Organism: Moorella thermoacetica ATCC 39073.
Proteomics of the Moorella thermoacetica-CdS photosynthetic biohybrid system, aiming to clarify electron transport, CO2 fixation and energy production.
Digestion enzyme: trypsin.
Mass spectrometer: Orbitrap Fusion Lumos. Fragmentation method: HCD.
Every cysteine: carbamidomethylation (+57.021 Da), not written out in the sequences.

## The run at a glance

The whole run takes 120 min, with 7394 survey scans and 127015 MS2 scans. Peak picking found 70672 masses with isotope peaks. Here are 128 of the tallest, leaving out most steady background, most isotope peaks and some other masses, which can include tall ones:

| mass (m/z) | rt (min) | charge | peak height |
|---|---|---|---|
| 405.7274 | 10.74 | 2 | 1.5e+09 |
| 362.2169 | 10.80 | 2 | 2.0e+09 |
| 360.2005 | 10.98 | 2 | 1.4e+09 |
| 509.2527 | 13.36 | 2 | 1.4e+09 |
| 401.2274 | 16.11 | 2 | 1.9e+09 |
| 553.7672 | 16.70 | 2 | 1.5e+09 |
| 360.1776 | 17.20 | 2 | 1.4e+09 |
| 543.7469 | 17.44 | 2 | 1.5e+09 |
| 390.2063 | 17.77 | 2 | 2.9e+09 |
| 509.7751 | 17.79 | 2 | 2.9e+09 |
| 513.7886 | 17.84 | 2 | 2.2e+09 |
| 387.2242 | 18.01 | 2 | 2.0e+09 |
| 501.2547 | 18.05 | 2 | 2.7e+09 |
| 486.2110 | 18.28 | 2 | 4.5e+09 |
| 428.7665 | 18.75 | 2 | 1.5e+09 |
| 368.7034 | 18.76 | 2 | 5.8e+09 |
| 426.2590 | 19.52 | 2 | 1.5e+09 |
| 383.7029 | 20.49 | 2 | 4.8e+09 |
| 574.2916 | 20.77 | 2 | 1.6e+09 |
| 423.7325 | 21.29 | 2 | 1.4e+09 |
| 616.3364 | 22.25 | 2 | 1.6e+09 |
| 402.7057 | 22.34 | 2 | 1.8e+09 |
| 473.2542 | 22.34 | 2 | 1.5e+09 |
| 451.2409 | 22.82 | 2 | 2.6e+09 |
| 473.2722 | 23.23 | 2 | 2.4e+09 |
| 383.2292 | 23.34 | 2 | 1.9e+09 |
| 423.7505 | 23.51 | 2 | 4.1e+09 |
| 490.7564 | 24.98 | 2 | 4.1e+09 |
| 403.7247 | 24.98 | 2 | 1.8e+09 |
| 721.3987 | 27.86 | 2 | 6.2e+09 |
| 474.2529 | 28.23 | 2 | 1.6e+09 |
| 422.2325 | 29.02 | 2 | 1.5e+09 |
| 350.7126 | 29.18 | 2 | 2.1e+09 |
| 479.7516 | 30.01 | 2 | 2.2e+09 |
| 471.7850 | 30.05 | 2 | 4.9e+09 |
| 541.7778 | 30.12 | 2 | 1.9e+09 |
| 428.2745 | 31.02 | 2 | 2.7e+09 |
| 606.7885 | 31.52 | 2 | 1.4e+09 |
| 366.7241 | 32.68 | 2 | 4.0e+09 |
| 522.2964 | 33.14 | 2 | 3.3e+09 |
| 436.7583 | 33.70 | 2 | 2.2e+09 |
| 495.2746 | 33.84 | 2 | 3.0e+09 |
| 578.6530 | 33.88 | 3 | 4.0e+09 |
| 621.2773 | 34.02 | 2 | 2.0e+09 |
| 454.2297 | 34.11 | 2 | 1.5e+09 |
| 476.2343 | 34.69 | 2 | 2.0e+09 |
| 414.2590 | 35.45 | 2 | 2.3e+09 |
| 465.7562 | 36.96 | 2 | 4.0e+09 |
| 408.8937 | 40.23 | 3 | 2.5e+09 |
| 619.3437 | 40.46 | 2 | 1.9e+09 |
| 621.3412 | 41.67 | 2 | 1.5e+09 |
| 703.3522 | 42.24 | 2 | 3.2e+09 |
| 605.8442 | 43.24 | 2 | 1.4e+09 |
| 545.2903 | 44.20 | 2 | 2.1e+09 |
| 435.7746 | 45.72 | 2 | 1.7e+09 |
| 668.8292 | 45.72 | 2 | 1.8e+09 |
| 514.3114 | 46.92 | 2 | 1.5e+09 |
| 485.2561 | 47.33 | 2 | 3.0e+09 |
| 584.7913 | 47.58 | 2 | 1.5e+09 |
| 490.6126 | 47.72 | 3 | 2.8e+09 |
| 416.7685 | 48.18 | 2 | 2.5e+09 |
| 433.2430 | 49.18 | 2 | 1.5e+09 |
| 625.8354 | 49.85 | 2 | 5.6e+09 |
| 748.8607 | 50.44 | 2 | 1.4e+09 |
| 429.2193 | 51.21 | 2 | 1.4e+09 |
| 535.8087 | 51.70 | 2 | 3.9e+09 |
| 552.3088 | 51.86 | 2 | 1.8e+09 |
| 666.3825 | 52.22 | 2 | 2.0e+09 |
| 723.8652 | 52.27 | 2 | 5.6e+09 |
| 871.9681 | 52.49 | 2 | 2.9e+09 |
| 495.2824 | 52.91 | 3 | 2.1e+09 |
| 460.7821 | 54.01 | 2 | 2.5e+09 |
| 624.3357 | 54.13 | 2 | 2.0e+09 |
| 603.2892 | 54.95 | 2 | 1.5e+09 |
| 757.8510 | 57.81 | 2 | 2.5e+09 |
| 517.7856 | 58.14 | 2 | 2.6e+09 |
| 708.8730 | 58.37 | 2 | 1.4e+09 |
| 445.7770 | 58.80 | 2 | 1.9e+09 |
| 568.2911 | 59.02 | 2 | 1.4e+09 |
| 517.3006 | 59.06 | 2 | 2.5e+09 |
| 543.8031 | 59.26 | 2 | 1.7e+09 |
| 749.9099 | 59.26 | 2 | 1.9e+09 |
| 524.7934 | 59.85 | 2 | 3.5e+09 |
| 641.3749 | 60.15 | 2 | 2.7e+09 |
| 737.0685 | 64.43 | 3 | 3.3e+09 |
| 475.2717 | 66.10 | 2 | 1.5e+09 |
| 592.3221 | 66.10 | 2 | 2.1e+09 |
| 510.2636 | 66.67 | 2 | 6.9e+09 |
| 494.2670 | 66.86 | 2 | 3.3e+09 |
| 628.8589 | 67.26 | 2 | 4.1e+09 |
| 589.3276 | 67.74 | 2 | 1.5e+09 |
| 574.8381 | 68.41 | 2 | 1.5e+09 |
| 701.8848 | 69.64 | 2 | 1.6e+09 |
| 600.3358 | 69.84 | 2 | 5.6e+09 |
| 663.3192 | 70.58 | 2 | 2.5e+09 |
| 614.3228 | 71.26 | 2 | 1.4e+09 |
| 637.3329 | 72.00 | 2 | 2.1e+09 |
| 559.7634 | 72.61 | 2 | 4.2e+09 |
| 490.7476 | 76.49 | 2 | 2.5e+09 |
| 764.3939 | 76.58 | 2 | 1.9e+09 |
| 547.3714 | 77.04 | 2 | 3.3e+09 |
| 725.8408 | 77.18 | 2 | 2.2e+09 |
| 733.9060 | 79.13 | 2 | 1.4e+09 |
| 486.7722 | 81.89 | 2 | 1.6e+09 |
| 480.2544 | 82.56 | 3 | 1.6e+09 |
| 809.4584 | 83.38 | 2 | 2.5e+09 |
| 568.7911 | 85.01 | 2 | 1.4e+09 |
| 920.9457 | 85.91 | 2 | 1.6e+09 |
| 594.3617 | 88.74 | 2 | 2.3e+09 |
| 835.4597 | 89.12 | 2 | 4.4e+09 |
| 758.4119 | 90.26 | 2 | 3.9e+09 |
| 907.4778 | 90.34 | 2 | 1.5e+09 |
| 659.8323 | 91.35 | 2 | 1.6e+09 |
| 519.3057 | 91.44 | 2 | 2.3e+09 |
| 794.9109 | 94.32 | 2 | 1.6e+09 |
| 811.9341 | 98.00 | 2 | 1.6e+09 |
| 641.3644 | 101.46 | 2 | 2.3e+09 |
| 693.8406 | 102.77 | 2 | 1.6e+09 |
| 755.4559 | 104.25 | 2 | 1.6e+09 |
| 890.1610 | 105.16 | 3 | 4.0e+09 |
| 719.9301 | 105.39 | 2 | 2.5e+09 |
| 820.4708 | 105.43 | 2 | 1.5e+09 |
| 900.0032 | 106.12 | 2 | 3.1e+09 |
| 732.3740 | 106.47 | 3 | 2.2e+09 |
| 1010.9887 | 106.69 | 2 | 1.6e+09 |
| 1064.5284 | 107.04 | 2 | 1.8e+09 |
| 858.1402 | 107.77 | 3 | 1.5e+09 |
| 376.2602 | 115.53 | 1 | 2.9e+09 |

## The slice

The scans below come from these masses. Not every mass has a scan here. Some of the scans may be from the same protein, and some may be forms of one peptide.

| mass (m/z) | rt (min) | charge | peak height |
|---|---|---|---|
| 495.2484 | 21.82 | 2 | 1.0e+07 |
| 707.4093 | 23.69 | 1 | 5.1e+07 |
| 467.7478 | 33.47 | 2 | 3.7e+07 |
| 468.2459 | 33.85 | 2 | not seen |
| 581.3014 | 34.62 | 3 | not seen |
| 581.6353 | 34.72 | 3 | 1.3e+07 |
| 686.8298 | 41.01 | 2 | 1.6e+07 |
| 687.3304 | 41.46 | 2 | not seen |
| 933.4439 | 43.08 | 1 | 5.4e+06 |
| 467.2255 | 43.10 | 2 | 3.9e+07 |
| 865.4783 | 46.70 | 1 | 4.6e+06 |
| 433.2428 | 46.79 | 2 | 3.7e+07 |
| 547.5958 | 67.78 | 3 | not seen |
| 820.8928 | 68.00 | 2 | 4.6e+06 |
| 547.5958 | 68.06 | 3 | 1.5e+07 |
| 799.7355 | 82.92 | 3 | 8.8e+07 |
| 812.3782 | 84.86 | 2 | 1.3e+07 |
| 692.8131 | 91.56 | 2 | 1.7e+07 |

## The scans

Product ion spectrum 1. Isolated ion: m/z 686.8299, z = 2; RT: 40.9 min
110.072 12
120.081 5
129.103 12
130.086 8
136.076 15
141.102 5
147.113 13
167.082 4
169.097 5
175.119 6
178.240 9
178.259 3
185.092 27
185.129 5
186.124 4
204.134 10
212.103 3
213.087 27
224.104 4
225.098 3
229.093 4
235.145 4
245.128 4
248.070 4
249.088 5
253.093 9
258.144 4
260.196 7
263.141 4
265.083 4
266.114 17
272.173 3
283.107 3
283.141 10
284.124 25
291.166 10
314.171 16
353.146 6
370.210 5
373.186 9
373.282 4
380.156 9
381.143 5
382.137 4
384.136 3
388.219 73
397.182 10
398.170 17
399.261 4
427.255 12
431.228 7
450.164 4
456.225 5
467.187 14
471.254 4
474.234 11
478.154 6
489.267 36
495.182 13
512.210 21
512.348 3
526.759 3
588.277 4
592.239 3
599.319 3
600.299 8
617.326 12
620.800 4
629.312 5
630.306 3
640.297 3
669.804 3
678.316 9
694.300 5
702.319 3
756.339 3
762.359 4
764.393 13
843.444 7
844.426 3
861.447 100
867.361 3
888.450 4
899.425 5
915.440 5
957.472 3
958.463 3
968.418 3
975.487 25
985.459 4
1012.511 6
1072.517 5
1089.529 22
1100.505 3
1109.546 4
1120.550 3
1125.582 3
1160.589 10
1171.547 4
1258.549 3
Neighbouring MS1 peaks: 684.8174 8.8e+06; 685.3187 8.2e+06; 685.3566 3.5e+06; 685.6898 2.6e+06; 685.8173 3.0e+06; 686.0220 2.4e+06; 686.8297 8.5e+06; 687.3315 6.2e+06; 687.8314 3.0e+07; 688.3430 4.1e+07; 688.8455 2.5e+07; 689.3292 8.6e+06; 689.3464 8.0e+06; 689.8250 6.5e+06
Suggested sequence: DPANNPFQTPSGK (99%)
From: Anaerobic dimethyl sulfoxide reductase, A subunit, DmsA/YnfE (Moth_1386, Q2RIP0)
Marked peaks:
  120.081 F immonium
  129.103 y1-H2O
  130.086 y1-NH3
  141.102 internal PA-CO
  147.113 y1
  169.097 internal PA
  185.092 a2
  186.124 y2-H2O
  204.134 y2
  212.103 internal NP
  213.087 b2
  229.093 internal NN
  245.128 internal PF
  266.114 b3-H2O
  283.141 internal PAN
  284.124 b3
  291.166 y3
  370.210 y4-H2O
  373.186 internal PFQ
  380.156 b4-H2O
  381.143 b4-NH3
  388.219 y4
  397.182 internal PANN
  398.170 b4
  431.228 y8++
  471.254 y5-H2O
  474.234 internal PFQT
  489.267 y5
  495.182 b5-NH3
  512.210 b5
  592.239 b6-NH3
  599.319 y6-H2O
  600.299 y6-NH3
  617.326 y6
  620.800 y12-NH3++
  629.312 y12++
  678.316 precursor-NH3++
  756.339 b7
  764.393 y7
  843.444 y8-H2O
  844.426 y8-NH3
  861.447 y8
  867.361 b8-NH3
  957.472 y9-H2O
  958.463 y9-NH3
  968.418 b9-NH3
  975.487 y9
  1089.529 y10

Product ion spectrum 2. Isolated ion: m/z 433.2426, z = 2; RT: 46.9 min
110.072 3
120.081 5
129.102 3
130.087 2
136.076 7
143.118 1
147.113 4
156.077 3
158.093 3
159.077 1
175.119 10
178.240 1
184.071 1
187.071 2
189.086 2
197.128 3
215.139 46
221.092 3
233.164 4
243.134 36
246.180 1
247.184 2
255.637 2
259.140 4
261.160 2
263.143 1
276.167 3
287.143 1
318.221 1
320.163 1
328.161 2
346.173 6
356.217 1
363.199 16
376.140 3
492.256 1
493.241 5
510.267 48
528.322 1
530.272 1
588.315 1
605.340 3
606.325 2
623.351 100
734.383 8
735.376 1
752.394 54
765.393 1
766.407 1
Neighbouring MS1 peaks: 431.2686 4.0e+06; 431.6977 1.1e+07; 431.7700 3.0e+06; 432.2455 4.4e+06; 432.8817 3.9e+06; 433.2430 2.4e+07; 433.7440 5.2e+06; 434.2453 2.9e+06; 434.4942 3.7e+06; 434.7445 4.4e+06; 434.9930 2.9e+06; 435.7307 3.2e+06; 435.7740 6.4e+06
Suggested sequence: IEIFSTR (99%)
From: Anaerobic dimethyl sulfoxide reductase, A subunit, DmsA/YnfE (Moth_1386, Q2RIP0)
Marked peaks:
  120.081 F immonium
  158.093 y1-NH3
  175.119 y1
  189.086 internal ST
  215.139 a2
  233.164 internal IF-CO
  243.134 b2
  255.637 y4++
  259.140 y2-NH3
  261.160 internal IF
  276.167 y2
  346.173 y3-NH3
  356.217 b3
  363.199 y3
  492.256 y4-H2O
  493.241 y4-NH3
  510.267 y4
  605.340 y5-H2O
  606.325 y5-NH3
  623.351 y5
  734.383 y6-H2O
  752.394 y6

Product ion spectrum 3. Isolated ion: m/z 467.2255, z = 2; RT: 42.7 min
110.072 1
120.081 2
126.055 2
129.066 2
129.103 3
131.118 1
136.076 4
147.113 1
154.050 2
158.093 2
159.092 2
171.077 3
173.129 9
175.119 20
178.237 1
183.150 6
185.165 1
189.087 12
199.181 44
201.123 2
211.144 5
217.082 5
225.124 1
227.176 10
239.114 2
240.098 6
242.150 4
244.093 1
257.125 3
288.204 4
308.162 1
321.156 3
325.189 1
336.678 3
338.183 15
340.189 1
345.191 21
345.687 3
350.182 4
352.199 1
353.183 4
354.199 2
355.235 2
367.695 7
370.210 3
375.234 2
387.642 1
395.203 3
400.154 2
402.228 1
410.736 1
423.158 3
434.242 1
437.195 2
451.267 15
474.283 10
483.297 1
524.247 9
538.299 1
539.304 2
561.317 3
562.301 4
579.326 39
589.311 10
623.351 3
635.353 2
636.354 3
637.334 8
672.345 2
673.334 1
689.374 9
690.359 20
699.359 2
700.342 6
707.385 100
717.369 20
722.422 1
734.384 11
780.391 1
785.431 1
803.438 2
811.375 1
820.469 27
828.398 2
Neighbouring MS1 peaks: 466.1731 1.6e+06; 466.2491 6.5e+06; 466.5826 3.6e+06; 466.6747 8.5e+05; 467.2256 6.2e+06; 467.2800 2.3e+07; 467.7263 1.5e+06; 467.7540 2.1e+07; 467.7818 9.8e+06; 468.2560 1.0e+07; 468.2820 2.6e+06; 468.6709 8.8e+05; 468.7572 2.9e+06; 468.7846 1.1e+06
Suggested sequence: SEQDWLR (99%)
From: Anaerobic dimethyl sulfoxide reductase, A subunit, DmsA/YnfE (Moth_1386, Q2RIP0)
Marked peaks:
  158.093 y1-NH3
  159.092 W immonium
  175.119 y1
  189.087 a2
  217.082 b2
  288.204 y2
  350.182 y5-H2O++
  474.283 y3
  589.311 y4
  699.359 y5-H2O
  700.342 y5-NH3
  717.369 y5
  828.398 y6-H2O
Apparently also in the isolation window: LLQQLYR/2 at m/z 467.28, with b2 227.176, y2 338.183, b3 355.235, y3 451.267, b4 483.297, y4 579.326, y5 707.385, y6 820.469

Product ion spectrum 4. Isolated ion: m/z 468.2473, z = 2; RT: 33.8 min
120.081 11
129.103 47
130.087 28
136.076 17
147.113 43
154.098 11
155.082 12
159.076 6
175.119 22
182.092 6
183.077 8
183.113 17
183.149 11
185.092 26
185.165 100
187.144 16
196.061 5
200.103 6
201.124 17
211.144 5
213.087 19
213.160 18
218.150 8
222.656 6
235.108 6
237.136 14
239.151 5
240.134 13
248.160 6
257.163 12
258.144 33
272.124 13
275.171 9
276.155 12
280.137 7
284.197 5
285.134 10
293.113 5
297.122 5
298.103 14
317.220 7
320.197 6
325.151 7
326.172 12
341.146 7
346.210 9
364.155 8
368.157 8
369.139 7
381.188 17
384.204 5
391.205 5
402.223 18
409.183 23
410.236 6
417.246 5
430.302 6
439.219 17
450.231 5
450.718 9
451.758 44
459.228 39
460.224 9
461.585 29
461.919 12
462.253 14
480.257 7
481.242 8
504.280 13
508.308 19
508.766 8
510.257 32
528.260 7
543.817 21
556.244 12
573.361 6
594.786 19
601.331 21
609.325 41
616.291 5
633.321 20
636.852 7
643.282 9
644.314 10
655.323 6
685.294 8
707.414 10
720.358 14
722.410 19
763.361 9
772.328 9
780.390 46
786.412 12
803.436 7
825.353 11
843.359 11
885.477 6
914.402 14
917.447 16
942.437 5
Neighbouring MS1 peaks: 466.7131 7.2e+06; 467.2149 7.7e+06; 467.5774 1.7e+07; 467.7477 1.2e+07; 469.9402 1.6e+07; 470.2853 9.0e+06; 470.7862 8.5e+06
Suggested sequence: DPIVAYEK isolated at M+1 (99%)
From: Anaerobic dimethyl sulfoxide reductase, A subunit, DmsA/YnfE (Moth_1386, Q2RIP0)
Marked peaks:
  129.103 y1-H2O
  130.087 y1-NH3
  136.076 Y immonium
  147.113 y1
  185.092 a2
  213.087 b2
  258.144 y2-H2O
  276.155 y2
  284.197 internal IVA
  326.172 b3
  410.236 y7++
  439.219 y3
  510.257 y4
  609.325 y5
  722.410 y6

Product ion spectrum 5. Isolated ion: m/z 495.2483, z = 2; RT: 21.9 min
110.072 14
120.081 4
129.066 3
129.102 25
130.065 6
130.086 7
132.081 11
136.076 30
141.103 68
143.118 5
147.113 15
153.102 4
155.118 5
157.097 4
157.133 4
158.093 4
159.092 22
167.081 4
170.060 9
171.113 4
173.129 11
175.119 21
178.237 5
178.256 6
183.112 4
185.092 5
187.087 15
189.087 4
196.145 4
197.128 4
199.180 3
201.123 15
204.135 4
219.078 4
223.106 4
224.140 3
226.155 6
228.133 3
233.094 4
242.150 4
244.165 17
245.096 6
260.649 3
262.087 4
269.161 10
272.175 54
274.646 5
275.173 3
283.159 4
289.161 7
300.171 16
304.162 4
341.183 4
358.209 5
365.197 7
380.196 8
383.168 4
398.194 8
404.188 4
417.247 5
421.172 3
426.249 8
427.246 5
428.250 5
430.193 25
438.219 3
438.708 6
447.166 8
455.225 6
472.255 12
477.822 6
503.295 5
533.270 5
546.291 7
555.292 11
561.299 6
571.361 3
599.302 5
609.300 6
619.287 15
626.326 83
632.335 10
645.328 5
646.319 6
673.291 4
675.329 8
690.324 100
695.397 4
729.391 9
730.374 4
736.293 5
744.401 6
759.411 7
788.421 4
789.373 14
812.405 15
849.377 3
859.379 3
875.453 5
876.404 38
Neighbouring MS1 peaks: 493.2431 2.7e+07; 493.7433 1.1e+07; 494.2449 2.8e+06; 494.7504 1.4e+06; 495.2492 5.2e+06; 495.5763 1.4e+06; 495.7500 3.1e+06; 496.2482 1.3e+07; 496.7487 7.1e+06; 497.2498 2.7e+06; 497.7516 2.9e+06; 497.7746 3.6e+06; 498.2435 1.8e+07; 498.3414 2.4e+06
Suggested sequence: LWAM(+15.99)NNPK (99%)
From: Anaerobic dimethyl sulfoxide reductase, A subunit, DmsA/YnfE (Moth_1386, Q2RIP0)
Marked peaks:
  129.102 y1-H2O
  130.086 y1-NH3
  147.113 y1
  159.092 W immonium
  226.155 y2-H2O
  244.165 y2
  272.175 a2
  300.171 b2
  341.183 y3-NH3
  358.209 y3
  430.193 y7-NH3++
  438.708 y7++
  447.166 internal AM(+15.99)NN
  455.225 y4-NH3
  472.255 y4
  555.292 y5-CH4SO
  619.287 y5
  626.326 y6-CH4SO
  690.324 y6
  812.405 y7-CH4SO
  859.379 y7-NH3
  876.404 y7

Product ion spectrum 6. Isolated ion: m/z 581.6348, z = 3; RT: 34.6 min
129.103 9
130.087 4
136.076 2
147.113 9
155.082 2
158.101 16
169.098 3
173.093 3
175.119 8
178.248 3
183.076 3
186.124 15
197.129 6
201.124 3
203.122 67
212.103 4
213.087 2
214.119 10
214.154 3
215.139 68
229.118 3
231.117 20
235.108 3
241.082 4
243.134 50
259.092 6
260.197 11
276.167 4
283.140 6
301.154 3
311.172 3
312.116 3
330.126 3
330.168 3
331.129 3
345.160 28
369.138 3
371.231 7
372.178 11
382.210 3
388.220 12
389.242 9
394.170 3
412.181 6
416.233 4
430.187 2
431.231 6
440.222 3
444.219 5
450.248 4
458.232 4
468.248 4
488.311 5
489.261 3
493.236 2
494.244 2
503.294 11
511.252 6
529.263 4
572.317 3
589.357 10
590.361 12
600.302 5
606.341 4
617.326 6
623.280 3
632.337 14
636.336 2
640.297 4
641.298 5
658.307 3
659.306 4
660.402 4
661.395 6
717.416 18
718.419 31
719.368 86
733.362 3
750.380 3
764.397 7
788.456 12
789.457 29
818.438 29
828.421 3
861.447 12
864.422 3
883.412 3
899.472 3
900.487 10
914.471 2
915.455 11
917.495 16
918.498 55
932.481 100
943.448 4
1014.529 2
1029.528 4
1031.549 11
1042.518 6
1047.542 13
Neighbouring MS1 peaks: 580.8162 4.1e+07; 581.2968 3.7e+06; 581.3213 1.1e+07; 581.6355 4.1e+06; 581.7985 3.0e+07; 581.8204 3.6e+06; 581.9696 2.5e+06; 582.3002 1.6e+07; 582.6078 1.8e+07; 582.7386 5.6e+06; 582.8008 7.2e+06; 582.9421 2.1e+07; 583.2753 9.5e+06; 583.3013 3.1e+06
Suggested sequence: QIKDPANNPFQTPSGK isolated at M+1 (75%) / Q(+0.98)IKDPANNPFQTPSGK (15%)
From: Anaerobic dimethyl sulfoxide reductase, A subunit, DmsA/YnfE (Moth_1386, Q2RIP0)
Marked peaks, taking the likeliest candidate:
  129.103 y1-H2O
  130.087 y1-NH3
  147.113 y1
  186.124 y2-H2O
  214.154 a2
  388.220 y4
  431.231 y8++
  468.248 b4-NH3
  600.302 y6-NH3
  617.326 y6
  636.336 b6-NH3
  750.380 b7-NH3
  764.397 y7
  861.447 y8
  864.422 b8-NH3

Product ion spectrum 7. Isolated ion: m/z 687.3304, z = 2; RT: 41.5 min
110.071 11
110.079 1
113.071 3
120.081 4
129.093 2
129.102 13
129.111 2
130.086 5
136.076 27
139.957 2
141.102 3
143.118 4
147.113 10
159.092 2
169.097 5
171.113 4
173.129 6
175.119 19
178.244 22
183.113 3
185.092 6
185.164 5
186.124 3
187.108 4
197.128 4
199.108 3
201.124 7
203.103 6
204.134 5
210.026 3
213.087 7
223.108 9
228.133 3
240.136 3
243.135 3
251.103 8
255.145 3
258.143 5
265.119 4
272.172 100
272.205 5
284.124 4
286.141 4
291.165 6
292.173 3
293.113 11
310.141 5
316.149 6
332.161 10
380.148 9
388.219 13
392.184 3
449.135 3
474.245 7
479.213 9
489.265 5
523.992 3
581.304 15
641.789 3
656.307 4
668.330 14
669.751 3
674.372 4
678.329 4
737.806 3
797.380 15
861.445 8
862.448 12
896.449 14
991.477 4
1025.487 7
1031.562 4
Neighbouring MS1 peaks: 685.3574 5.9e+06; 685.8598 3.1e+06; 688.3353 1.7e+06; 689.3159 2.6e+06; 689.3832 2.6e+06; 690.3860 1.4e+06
Suggested sequence: DPANNPFQTPSGK isolated at M+1 (90%)
From: Anaerobic dimethyl sulfoxide reductase, A subunit, DmsA/YnfE (Moth_1386, Q2RIP0)
Marked peaks:
  120.081 F immonium
  129.102 y1-H2O
  130.086 y1-NH3
  147.113 y1
  185.092 a2
  186.124 y2-H2O
  187.108 y2-NH3
  204.134 y2
  213.087 b2
  284.124 b3
  291.165 y3
  388.219 y4
  489.265 y5
  861.445 y8
  862.448 y8 iso1

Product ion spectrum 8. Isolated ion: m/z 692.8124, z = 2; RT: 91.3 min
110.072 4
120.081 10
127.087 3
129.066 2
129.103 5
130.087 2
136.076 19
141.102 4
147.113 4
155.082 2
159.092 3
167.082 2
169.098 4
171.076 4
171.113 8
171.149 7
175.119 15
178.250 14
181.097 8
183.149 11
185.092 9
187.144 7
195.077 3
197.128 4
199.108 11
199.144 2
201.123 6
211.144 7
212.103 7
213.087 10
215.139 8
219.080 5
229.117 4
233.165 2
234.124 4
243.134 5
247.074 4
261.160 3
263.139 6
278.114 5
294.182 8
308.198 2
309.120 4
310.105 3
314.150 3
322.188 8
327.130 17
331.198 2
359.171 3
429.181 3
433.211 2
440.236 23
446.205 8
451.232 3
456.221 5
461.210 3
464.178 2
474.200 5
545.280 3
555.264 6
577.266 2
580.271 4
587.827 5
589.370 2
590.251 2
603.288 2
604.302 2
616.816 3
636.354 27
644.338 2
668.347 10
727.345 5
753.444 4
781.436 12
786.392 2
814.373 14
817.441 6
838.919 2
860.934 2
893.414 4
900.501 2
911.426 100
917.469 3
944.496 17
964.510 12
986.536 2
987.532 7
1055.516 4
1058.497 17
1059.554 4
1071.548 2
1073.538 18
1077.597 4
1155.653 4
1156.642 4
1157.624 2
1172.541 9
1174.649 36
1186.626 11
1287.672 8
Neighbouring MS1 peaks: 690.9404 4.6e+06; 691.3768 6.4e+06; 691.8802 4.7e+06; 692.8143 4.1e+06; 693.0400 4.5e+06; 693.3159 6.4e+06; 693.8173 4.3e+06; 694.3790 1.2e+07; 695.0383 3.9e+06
Suggested sequence: DPNFPSFEEFR (99%)
From: Anaerobic dimethyl sulfoxide reductase, A subunit, DmsA/YnfE (Moth_1386, Q2RIP0)
Marked peaks:
  120.081 F immonium
  175.119 y1
  185.092 a2
  195.077 b2-H2O
  213.087 b2
  309.120 b3-H2O
  310.105 b3-NH3
  322.188 y2
  327.130 b3
  359.171 internal PNF
  446.205 a4
  451.232 y3
  456.221 y7++
  474.200 b4
  580.271 y4
  727.345 y5
  814.373 y6
  893.414 y7-H2O
  911.426 y7
  1058.497 y8
  1172.541 y9
Apparently also in the isolation window: LPPIFSEEIIAR/2 at m/z 692.90, with b2 211.144, b3 308.198, y7 817.441, y8 964.510, y9 1077.597, y10 1174.649

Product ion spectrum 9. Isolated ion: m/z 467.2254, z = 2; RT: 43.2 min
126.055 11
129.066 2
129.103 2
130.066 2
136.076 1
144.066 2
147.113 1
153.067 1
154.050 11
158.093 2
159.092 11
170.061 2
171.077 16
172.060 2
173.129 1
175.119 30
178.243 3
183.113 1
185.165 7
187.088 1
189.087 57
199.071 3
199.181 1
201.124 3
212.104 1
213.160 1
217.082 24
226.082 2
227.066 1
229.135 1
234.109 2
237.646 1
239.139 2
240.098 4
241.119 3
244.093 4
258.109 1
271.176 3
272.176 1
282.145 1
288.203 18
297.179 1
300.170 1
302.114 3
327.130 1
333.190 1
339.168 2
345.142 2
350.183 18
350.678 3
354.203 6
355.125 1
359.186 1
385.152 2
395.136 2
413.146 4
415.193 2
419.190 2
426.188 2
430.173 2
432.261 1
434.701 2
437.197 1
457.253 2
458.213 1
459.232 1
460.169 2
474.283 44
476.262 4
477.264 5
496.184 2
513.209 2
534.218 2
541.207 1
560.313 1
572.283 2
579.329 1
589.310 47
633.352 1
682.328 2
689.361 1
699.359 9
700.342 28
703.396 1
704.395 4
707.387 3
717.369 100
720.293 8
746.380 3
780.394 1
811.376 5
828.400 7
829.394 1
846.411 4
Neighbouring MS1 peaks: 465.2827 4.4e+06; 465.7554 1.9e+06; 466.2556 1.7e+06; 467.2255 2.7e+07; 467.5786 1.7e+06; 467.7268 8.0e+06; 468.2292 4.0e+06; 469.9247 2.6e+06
Same precursor as scan 3 and at about the same time. Shared peaks include scan 3's b2, y1, y2, y3, y4 and y5.
Suggested sequence: SEQDWLR (99%)
From: Anaerobic dimethyl sulfoxide reductase, A subunit, DmsA/YnfE (Moth_1386, Q2RIP0)
Marked peaks:
  158.093 y1-NH3
  159.092 W immonium
  175.119 y1
  189.087 a2
  199.071 b2-H2O
  217.082 b2
  240.098 internal EQ-H2O
  244.093 internal QD
  258.109 internal EQ
  271.176 y2-NH3
  272.176 internal WL-CO
  288.203 y2
  300.170 internal WL
  302.114 internal DW
  327.130 b3-H2O
  345.142 b3
  350.183 y5-H2O++
  350.678 y5-NH3++
  359.186 y5++
  415.193 y6-NH3++
  430.173 internal QDW
  457.253 y3-NH3
  460.169 b4
  474.283 y3
  572.283 y4-NH3
  589.310 y4
  699.359 y5-H2O
  700.342 y5-NH3
  717.369 y5
  828.400 y6-H2O
  846.411 y6

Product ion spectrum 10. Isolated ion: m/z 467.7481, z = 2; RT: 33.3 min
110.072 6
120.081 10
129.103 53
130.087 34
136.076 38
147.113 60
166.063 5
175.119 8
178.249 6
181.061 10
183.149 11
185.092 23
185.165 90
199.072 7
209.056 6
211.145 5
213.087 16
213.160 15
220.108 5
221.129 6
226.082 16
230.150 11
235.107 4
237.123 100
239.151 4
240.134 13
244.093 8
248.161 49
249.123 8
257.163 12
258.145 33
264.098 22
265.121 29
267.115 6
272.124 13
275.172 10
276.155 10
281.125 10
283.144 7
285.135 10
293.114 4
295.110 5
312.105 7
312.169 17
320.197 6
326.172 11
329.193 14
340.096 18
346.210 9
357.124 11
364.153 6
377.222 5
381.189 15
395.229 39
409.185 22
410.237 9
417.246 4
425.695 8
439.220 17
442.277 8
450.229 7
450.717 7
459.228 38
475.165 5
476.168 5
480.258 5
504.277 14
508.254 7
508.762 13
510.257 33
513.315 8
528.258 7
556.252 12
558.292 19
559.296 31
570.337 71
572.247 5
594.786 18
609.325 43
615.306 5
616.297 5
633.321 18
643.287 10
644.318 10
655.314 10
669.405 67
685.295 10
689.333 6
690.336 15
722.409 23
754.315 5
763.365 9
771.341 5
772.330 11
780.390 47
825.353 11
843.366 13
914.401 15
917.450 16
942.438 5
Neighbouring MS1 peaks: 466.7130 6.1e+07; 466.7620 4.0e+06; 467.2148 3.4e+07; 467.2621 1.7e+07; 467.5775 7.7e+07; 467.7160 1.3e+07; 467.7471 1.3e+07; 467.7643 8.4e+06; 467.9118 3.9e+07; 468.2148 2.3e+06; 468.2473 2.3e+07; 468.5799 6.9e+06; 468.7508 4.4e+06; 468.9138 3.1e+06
Suggested sequence: DPIVAYEK (99%)
From: Anaerobic dimethyl sulfoxide reductase, A subunit, DmsA/YnfE (Moth_1386, Q2RIP0)
Marked peaks:
  129.103 y1-H2O
  130.087 y1-NH3
  136.076 Y immonium
  147.113 y1
  185.092 a2
  213.087 b2
  258.145 y2-H2O
  276.155 y2
  326.172 b3
  364.153 internal AYE
  410.237 y7++
  439.220 y3
  510.257 y4
  609.325 y5
  722.409 y6
Apparently also in the isolation window: LVGDVHFESAAQK/3 at m/z 467.58, with b2 213.160, y2 275.172, y3 346.210, y4 417.246, y5 504.277, y6 633.321, y7 780.390, y8 917.450

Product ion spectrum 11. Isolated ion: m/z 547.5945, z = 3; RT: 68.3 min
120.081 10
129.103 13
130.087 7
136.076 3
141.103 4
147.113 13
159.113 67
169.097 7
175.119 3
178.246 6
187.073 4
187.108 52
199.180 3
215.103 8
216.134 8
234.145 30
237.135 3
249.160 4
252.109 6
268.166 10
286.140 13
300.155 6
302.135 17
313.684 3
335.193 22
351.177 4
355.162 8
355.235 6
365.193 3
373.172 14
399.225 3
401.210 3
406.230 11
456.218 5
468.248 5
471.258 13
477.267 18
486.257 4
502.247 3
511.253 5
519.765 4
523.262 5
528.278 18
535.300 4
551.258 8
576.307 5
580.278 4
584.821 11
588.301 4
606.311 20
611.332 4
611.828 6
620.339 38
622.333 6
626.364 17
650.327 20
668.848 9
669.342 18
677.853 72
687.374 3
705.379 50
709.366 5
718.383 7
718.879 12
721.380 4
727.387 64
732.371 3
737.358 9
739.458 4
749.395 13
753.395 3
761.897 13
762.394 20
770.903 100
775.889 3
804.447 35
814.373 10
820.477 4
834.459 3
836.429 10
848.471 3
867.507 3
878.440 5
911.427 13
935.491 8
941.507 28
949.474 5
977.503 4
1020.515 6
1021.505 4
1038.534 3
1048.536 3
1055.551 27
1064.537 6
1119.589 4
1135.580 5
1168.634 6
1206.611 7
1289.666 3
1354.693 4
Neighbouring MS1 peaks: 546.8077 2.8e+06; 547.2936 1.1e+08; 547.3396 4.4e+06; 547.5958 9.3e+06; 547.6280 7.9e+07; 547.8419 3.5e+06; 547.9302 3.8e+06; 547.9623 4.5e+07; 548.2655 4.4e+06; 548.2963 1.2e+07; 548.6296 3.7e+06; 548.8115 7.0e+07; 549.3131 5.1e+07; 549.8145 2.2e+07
Against scan 8, this peptide measures about 256.15 Da heavier. Recurring here: that scan's y1, y4, y6, y7 and y7++.
Suggested sequence: QKDPNFPSFEEFR (85%)
From: Anaerobic dimethyl sulfoxide reductase, A subunit, DmsA/YnfE (Moth_1386, Q2RIP0)
Marked peaks:
  120.081 F immonium
  175.119 y1
  355.162 b3-NH3
  456.218 y7++
  580.278 y4
  814.373 y6
  911.427 y7

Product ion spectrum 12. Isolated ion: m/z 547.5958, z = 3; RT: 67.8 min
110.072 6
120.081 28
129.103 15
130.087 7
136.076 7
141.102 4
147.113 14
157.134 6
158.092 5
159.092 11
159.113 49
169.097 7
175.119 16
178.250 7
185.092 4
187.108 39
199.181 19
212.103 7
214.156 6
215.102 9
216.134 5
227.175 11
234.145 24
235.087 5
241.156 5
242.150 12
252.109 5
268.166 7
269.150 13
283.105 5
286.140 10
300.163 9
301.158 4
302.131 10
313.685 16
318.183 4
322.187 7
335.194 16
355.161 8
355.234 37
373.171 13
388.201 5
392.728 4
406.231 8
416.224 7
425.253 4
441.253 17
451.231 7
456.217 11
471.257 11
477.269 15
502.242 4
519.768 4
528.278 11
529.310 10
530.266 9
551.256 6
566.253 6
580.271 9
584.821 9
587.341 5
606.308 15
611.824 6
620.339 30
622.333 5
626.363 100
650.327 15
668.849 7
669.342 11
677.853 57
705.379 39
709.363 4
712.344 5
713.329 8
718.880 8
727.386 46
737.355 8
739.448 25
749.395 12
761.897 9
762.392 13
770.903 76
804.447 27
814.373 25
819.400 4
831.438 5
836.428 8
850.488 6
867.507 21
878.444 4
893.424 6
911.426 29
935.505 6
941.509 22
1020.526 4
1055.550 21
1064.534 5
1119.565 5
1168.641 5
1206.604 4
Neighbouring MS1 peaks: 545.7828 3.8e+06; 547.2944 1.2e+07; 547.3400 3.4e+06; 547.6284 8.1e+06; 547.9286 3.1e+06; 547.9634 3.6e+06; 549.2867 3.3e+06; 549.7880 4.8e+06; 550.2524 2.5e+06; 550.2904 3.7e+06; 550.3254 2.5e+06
The same precursor as scan 11 and at about the same time. Shared peaks include scan 11's y1, y4, y6, y7 and y7++.
Suggested sequence: QKDPNFPSFEEFR (90%)
From: Anaerobic dimethyl sulfoxide reductase, A subunit, DmsA/YnfE (Moth_1386, Q2RIP0)
Marked peaks:
  120.081 b2-H2O++
  158.092 y1-NH3
  175.119 y1
  322.187 y2
  355.161 b3-NH3
  451.231 y3
  456.217 y7++
  566.253 b5-NH3
  580.271 y4
  712.344 b6-H2O
  713.329 b6-NH3
  814.373 y6
  893.424 y7-H2O
  911.426 y7

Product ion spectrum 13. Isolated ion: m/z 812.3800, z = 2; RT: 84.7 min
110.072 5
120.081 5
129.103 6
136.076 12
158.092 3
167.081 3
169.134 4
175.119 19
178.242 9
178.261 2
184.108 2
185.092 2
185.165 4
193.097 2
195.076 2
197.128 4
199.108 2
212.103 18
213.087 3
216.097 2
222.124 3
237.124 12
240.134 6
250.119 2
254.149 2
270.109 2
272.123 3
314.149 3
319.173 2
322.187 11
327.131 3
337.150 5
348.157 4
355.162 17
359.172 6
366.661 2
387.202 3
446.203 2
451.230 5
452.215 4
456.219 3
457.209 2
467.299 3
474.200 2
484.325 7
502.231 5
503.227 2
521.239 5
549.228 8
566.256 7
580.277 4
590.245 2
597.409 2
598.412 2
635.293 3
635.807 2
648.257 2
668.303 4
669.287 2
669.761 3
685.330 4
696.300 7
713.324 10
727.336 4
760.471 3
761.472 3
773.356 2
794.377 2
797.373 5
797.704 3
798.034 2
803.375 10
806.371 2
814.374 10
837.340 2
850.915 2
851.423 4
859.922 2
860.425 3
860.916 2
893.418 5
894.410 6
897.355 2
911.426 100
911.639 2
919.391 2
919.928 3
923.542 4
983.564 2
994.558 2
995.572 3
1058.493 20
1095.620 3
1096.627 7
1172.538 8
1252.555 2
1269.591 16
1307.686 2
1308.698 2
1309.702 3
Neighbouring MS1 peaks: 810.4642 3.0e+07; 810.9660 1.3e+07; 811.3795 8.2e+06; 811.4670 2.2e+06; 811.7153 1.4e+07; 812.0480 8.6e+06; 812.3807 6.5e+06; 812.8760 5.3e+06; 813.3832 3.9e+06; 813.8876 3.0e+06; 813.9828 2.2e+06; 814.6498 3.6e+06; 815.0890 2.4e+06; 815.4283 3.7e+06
Against scan 11, the neutral mass is about 17.02 Da lighter. Shared peaks include that scan's y1, y4, y6, y7 and y7++.
Suggested sequence: (-17.03)-QKDPNFPSFEEFR (99%)
From: Anaerobic dimethyl sulfoxide reductase, A subunit, DmsA/YnfE (Moth_1386, Q2RIP0)
Marked peaks:
  120.081 F immonium
  158.092 y1-NH3
  167.081 internal PS-H2O
  175.119 y1
  184.108 internal PN-CO
  185.092 internal PS
  212.103 internal PN
  213.087 internal DP
  222.124 b2-H2O
  240.134 b2
  322.187 y2
  327.131 internal DPN
  337.150 b3-H2O
  355.162 b3
  359.172 internal PNF
  446.203 internal NFPS
  451.230 y3
  452.215 b4
  456.219 y7++
  474.200 internal DPNF
  521.239 y8-NH3++
  549.228 b5-NH3
  566.256 b5
  580.277 y4
  590.245 internal PSFEE
  635.293 y10++
  685.330 a6
  696.300 b6-NH3
  713.324 b6
  727.336 y5
  803.375 precursor-H2O++
  814.374 y6
  893.418 y7-H2O
  911.426 y7
  1058.493 y8
  1172.538 y9
  1252.555 y10-NH3
  1269.591 y10

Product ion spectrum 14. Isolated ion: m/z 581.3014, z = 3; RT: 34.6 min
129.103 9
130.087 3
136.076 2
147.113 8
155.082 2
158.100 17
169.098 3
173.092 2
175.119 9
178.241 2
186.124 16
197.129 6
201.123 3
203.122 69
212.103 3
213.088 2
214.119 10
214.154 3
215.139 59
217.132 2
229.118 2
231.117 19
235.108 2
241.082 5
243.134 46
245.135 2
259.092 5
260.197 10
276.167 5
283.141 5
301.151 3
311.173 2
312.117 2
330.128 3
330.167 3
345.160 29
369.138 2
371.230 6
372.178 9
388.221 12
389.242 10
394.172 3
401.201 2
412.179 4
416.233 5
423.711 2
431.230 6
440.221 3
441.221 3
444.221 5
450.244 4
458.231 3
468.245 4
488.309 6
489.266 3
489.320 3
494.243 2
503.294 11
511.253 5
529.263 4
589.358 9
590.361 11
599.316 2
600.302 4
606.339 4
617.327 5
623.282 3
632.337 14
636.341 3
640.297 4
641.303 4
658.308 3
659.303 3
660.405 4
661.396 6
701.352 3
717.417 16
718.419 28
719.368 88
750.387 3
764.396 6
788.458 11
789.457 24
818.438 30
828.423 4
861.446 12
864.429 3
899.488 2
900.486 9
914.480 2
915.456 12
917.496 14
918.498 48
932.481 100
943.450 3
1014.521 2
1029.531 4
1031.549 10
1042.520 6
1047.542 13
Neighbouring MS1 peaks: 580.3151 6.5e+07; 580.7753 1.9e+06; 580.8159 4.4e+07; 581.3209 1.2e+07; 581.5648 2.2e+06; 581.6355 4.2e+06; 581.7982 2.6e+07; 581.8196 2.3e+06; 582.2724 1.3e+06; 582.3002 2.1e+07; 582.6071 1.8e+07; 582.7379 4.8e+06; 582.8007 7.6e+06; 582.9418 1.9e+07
Against scan 1, the neutral mass is about 369.24 Da heavier. Shared peaks include scan 1's y1, y4, y5, y6, y7, y8 and y8++.
Suggested sequence: QIKDPANNPFQTPSGK (90%)
From: Anaerobic dimethyl sulfoxide reductase, A subunit, DmsA/YnfE (Moth_1386, Q2RIP0)
Marked peaks:
  129.103 y1-H2O
  130.087 y1-NH3
  147.113 y1
  186.124 y2-H2O
  214.154 a2
  245.135 y5++
  388.221 y4
  431.230 y8++
  441.221 b8++
  468.245 b4-NH3
  489.266 y5
  599.316 y6-H2O
  600.302 y6-NH3
  617.327 y6
  636.341 b6-NH3
  750.387 b7-NH3
  764.396 y7
  861.446 y8
  864.429 b8-NH3
Apparently also in the isolation window: MVNVSENITR/2 at m/z 581.80, with y1 175.119, b2 231.117, y2 276.167, b3 345.160, y4 503.294, y5 632.337, y6 719.368, y7 818.438, y8 932.481, y9 1031.549

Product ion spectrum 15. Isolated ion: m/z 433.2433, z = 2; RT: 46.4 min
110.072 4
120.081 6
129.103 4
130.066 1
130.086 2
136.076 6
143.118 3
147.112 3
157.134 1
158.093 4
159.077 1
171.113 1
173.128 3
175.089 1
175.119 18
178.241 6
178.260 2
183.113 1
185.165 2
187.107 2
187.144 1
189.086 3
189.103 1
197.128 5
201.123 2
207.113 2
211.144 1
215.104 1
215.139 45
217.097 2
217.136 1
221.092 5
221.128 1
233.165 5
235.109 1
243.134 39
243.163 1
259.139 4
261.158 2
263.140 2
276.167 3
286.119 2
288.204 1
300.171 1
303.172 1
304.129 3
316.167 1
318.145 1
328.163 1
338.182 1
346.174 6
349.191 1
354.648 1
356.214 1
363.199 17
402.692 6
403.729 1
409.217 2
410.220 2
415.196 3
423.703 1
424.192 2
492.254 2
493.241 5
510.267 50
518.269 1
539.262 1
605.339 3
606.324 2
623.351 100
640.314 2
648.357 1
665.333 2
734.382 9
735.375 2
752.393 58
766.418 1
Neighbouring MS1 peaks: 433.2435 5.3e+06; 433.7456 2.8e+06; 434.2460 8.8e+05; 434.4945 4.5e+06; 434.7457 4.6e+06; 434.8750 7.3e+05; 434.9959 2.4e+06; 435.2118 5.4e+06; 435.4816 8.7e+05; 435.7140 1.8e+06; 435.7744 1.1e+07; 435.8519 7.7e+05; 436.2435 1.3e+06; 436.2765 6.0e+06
Same precursor as scan 2 and at about the same time. The peaks in common include scan 2's b2, b3, y1, y2, y3, y4, y5 and y6.
Suggested sequence: IEIFSTR (99%)
From: Anaerobic dimethyl sulfoxide reductase, A subunit, DmsA/YnfE (Moth_1386, Q2RIP0)
Marked peaks:
  120.081 F immonium
  158.093 y1-NH3
  175.119 y1
  189.086 internal ST
  207.113 internal FS-CO
  215.139 a2
  217.097 internal FS-H2O
  233.165 internal IF-CO
  235.109 internal FS
  243.134 b2
  259.139 y2-NH3
  261.158 internal IF
  276.167 y2
  303.172 y5-H2O++
  346.174 y3-NH3
  356.214 b3
  363.199 y3
  492.254 y4-H2O
  493.241 y4-NH3
  510.267 y4
  605.339 y5-H2O
  606.324 y5-NH3
  623.351 y5
  734.382 y6-H2O
  752.393 y6

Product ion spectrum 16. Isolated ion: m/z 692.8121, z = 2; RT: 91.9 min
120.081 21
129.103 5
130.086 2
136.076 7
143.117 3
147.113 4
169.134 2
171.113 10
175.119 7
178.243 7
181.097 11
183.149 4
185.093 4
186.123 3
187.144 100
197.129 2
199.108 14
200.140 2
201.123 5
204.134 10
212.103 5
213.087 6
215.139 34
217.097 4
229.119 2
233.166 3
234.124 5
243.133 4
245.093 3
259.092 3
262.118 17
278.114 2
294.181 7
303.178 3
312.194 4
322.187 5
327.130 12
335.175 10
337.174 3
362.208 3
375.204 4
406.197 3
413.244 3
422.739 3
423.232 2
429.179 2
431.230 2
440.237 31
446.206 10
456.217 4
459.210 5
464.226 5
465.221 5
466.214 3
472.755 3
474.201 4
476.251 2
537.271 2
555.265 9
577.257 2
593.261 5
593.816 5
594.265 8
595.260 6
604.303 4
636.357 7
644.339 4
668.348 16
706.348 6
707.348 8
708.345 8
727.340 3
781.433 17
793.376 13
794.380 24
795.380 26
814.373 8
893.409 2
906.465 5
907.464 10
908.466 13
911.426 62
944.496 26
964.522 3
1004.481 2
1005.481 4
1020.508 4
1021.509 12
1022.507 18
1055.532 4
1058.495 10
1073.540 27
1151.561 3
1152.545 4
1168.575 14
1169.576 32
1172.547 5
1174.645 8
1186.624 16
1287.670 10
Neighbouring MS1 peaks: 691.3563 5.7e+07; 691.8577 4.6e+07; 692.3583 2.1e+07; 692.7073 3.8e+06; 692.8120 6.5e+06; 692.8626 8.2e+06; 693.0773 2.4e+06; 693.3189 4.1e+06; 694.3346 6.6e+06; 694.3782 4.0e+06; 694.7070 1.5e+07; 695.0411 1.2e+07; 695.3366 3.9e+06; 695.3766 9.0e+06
The same precursor as scan 8. The peaks in common include that scan's y1, y2, y5, y6, y7, y7++, y8 and y9.
Suggested sequence: DPNFPSFEEFR (99%)
From: Anaerobic dimethyl sulfoxide reductase, A subunit, DmsA/YnfE (Moth_1386, Q2RIP0)
Marked peaks:
  120.081 F immonium
  175.119 y1
  185.093 a2
  213.087 b2
  322.187 y2
  327.130 b3
  446.206 a4
  456.217 y7++
  474.201 b4
  727.340 y5
  814.373 y6
  893.409 y7-H2O
  911.426 y7
  1058.495 y8
  1172.547 y9
Apparently also in the isolation window: TLFNLSLEEMGK/2 at m/z 691.36, with y1 147.113, y2 204.134, b2 215.139, y3 335.175, b3 362.208, b4 476.251, y5 593.261, y6 706.348, y7 793.376, y8 906.465, y9 1020.508

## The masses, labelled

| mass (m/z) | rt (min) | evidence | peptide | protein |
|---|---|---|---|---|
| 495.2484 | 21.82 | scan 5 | LWAM(+15.99)NNPK | Anaerobic dimethyl sulfoxide reductase, A subunit, DmsA/YnfE (Q2RIP0) |
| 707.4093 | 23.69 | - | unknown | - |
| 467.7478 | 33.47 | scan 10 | DPIVAYEK | Anaerobic dimethyl sulfoxide reductase, A subunit, DmsA/YnfE (Q2RIP0) |
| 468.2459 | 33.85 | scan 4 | DPIVAYEK isolated at M+1 | Anaerobic dimethyl sulfoxide reductase, A subunit, DmsA/YnfE (Q2RIP0) |
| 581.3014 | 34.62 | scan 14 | QIKDPANNPFQTPSGK | Anaerobic dimethyl sulfoxide reductase, A subunit, DmsA/YnfE (Q2RIP0) |
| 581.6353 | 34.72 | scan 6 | QIKDPANNPFQTPSGK isolated at M+1 (uncertain) | Anaerobic dimethyl sulfoxide reductase, A subunit, DmsA/YnfE (Q2RIP0) |
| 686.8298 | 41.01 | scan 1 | DPANNPFQTPSGK | Anaerobic dimethyl sulfoxide reductase, A subunit, DmsA/YnfE (Q2RIP0) |
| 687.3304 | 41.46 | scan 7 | DPANNPFQTPSGK isolated at M+1 | Anaerobic dimethyl sulfoxide reductase, A subunit, DmsA/YnfE (Q2RIP0) |
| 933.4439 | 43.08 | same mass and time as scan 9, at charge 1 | SEQDWLR | Anaerobic dimethyl sulfoxide reductase, A subunit, DmsA/YnfE (Q2RIP0) |
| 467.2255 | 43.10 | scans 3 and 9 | SEQDWLR | Anaerobic dimethyl sulfoxide reductase, A subunit, DmsA/YnfE (Q2RIP0) |
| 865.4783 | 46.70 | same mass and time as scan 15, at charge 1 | IEIFSTR | Anaerobic dimethyl sulfoxide reductase, A subunit, DmsA/YnfE (Q2RIP0) |
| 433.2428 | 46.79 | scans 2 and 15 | IEIFSTR | Anaerobic dimethyl sulfoxide reductase, A subunit, DmsA/YnfE (Q2RIP0) |
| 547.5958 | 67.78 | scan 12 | QKDPNFPSFEEFR | Anaerobic dimethyl sulfoxide reductase, A subunit, DmsA/YnfE (Q2RIP0) |
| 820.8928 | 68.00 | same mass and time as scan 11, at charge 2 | QKDPNFPSFEEFR | Anaerobic dimethyl sulfoxide reductase, A subunit, DmsA/YnfE (Q2RIP0) |
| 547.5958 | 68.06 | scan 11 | QKDPNFPSFEEFR | Anaerobic dimethyl sulfoxide reductase, A subunit, DmsA/YnfE (Q2RIP0) |
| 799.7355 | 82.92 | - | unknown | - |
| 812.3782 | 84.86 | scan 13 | (-17.03)-QKDPNFPSFEEFR | Anaerobic dimethyl sulfoxide reductase, A subunit, DmsA/YnfE (Q2RIP0) |
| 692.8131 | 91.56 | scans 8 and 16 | DPNFPSFEEFR | Anaerobic dimethyl sulfoxide reductase, A subunit, DmsA/YnfE (Q2RIP0) |

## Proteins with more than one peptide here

- Scans 1, 2, 3, 4, 5, 6, 7, 8, 9, 10, 11, 12, 13, 14, 15 and 16: 8 peptides of Anaerobic dimethyl sulfoxide reductase, A subunit, DmsA/YnfE (Moth_1386, Q2RIP0). These scans cover residues 580-586, 594-606 and 617-655 of its 799 residues.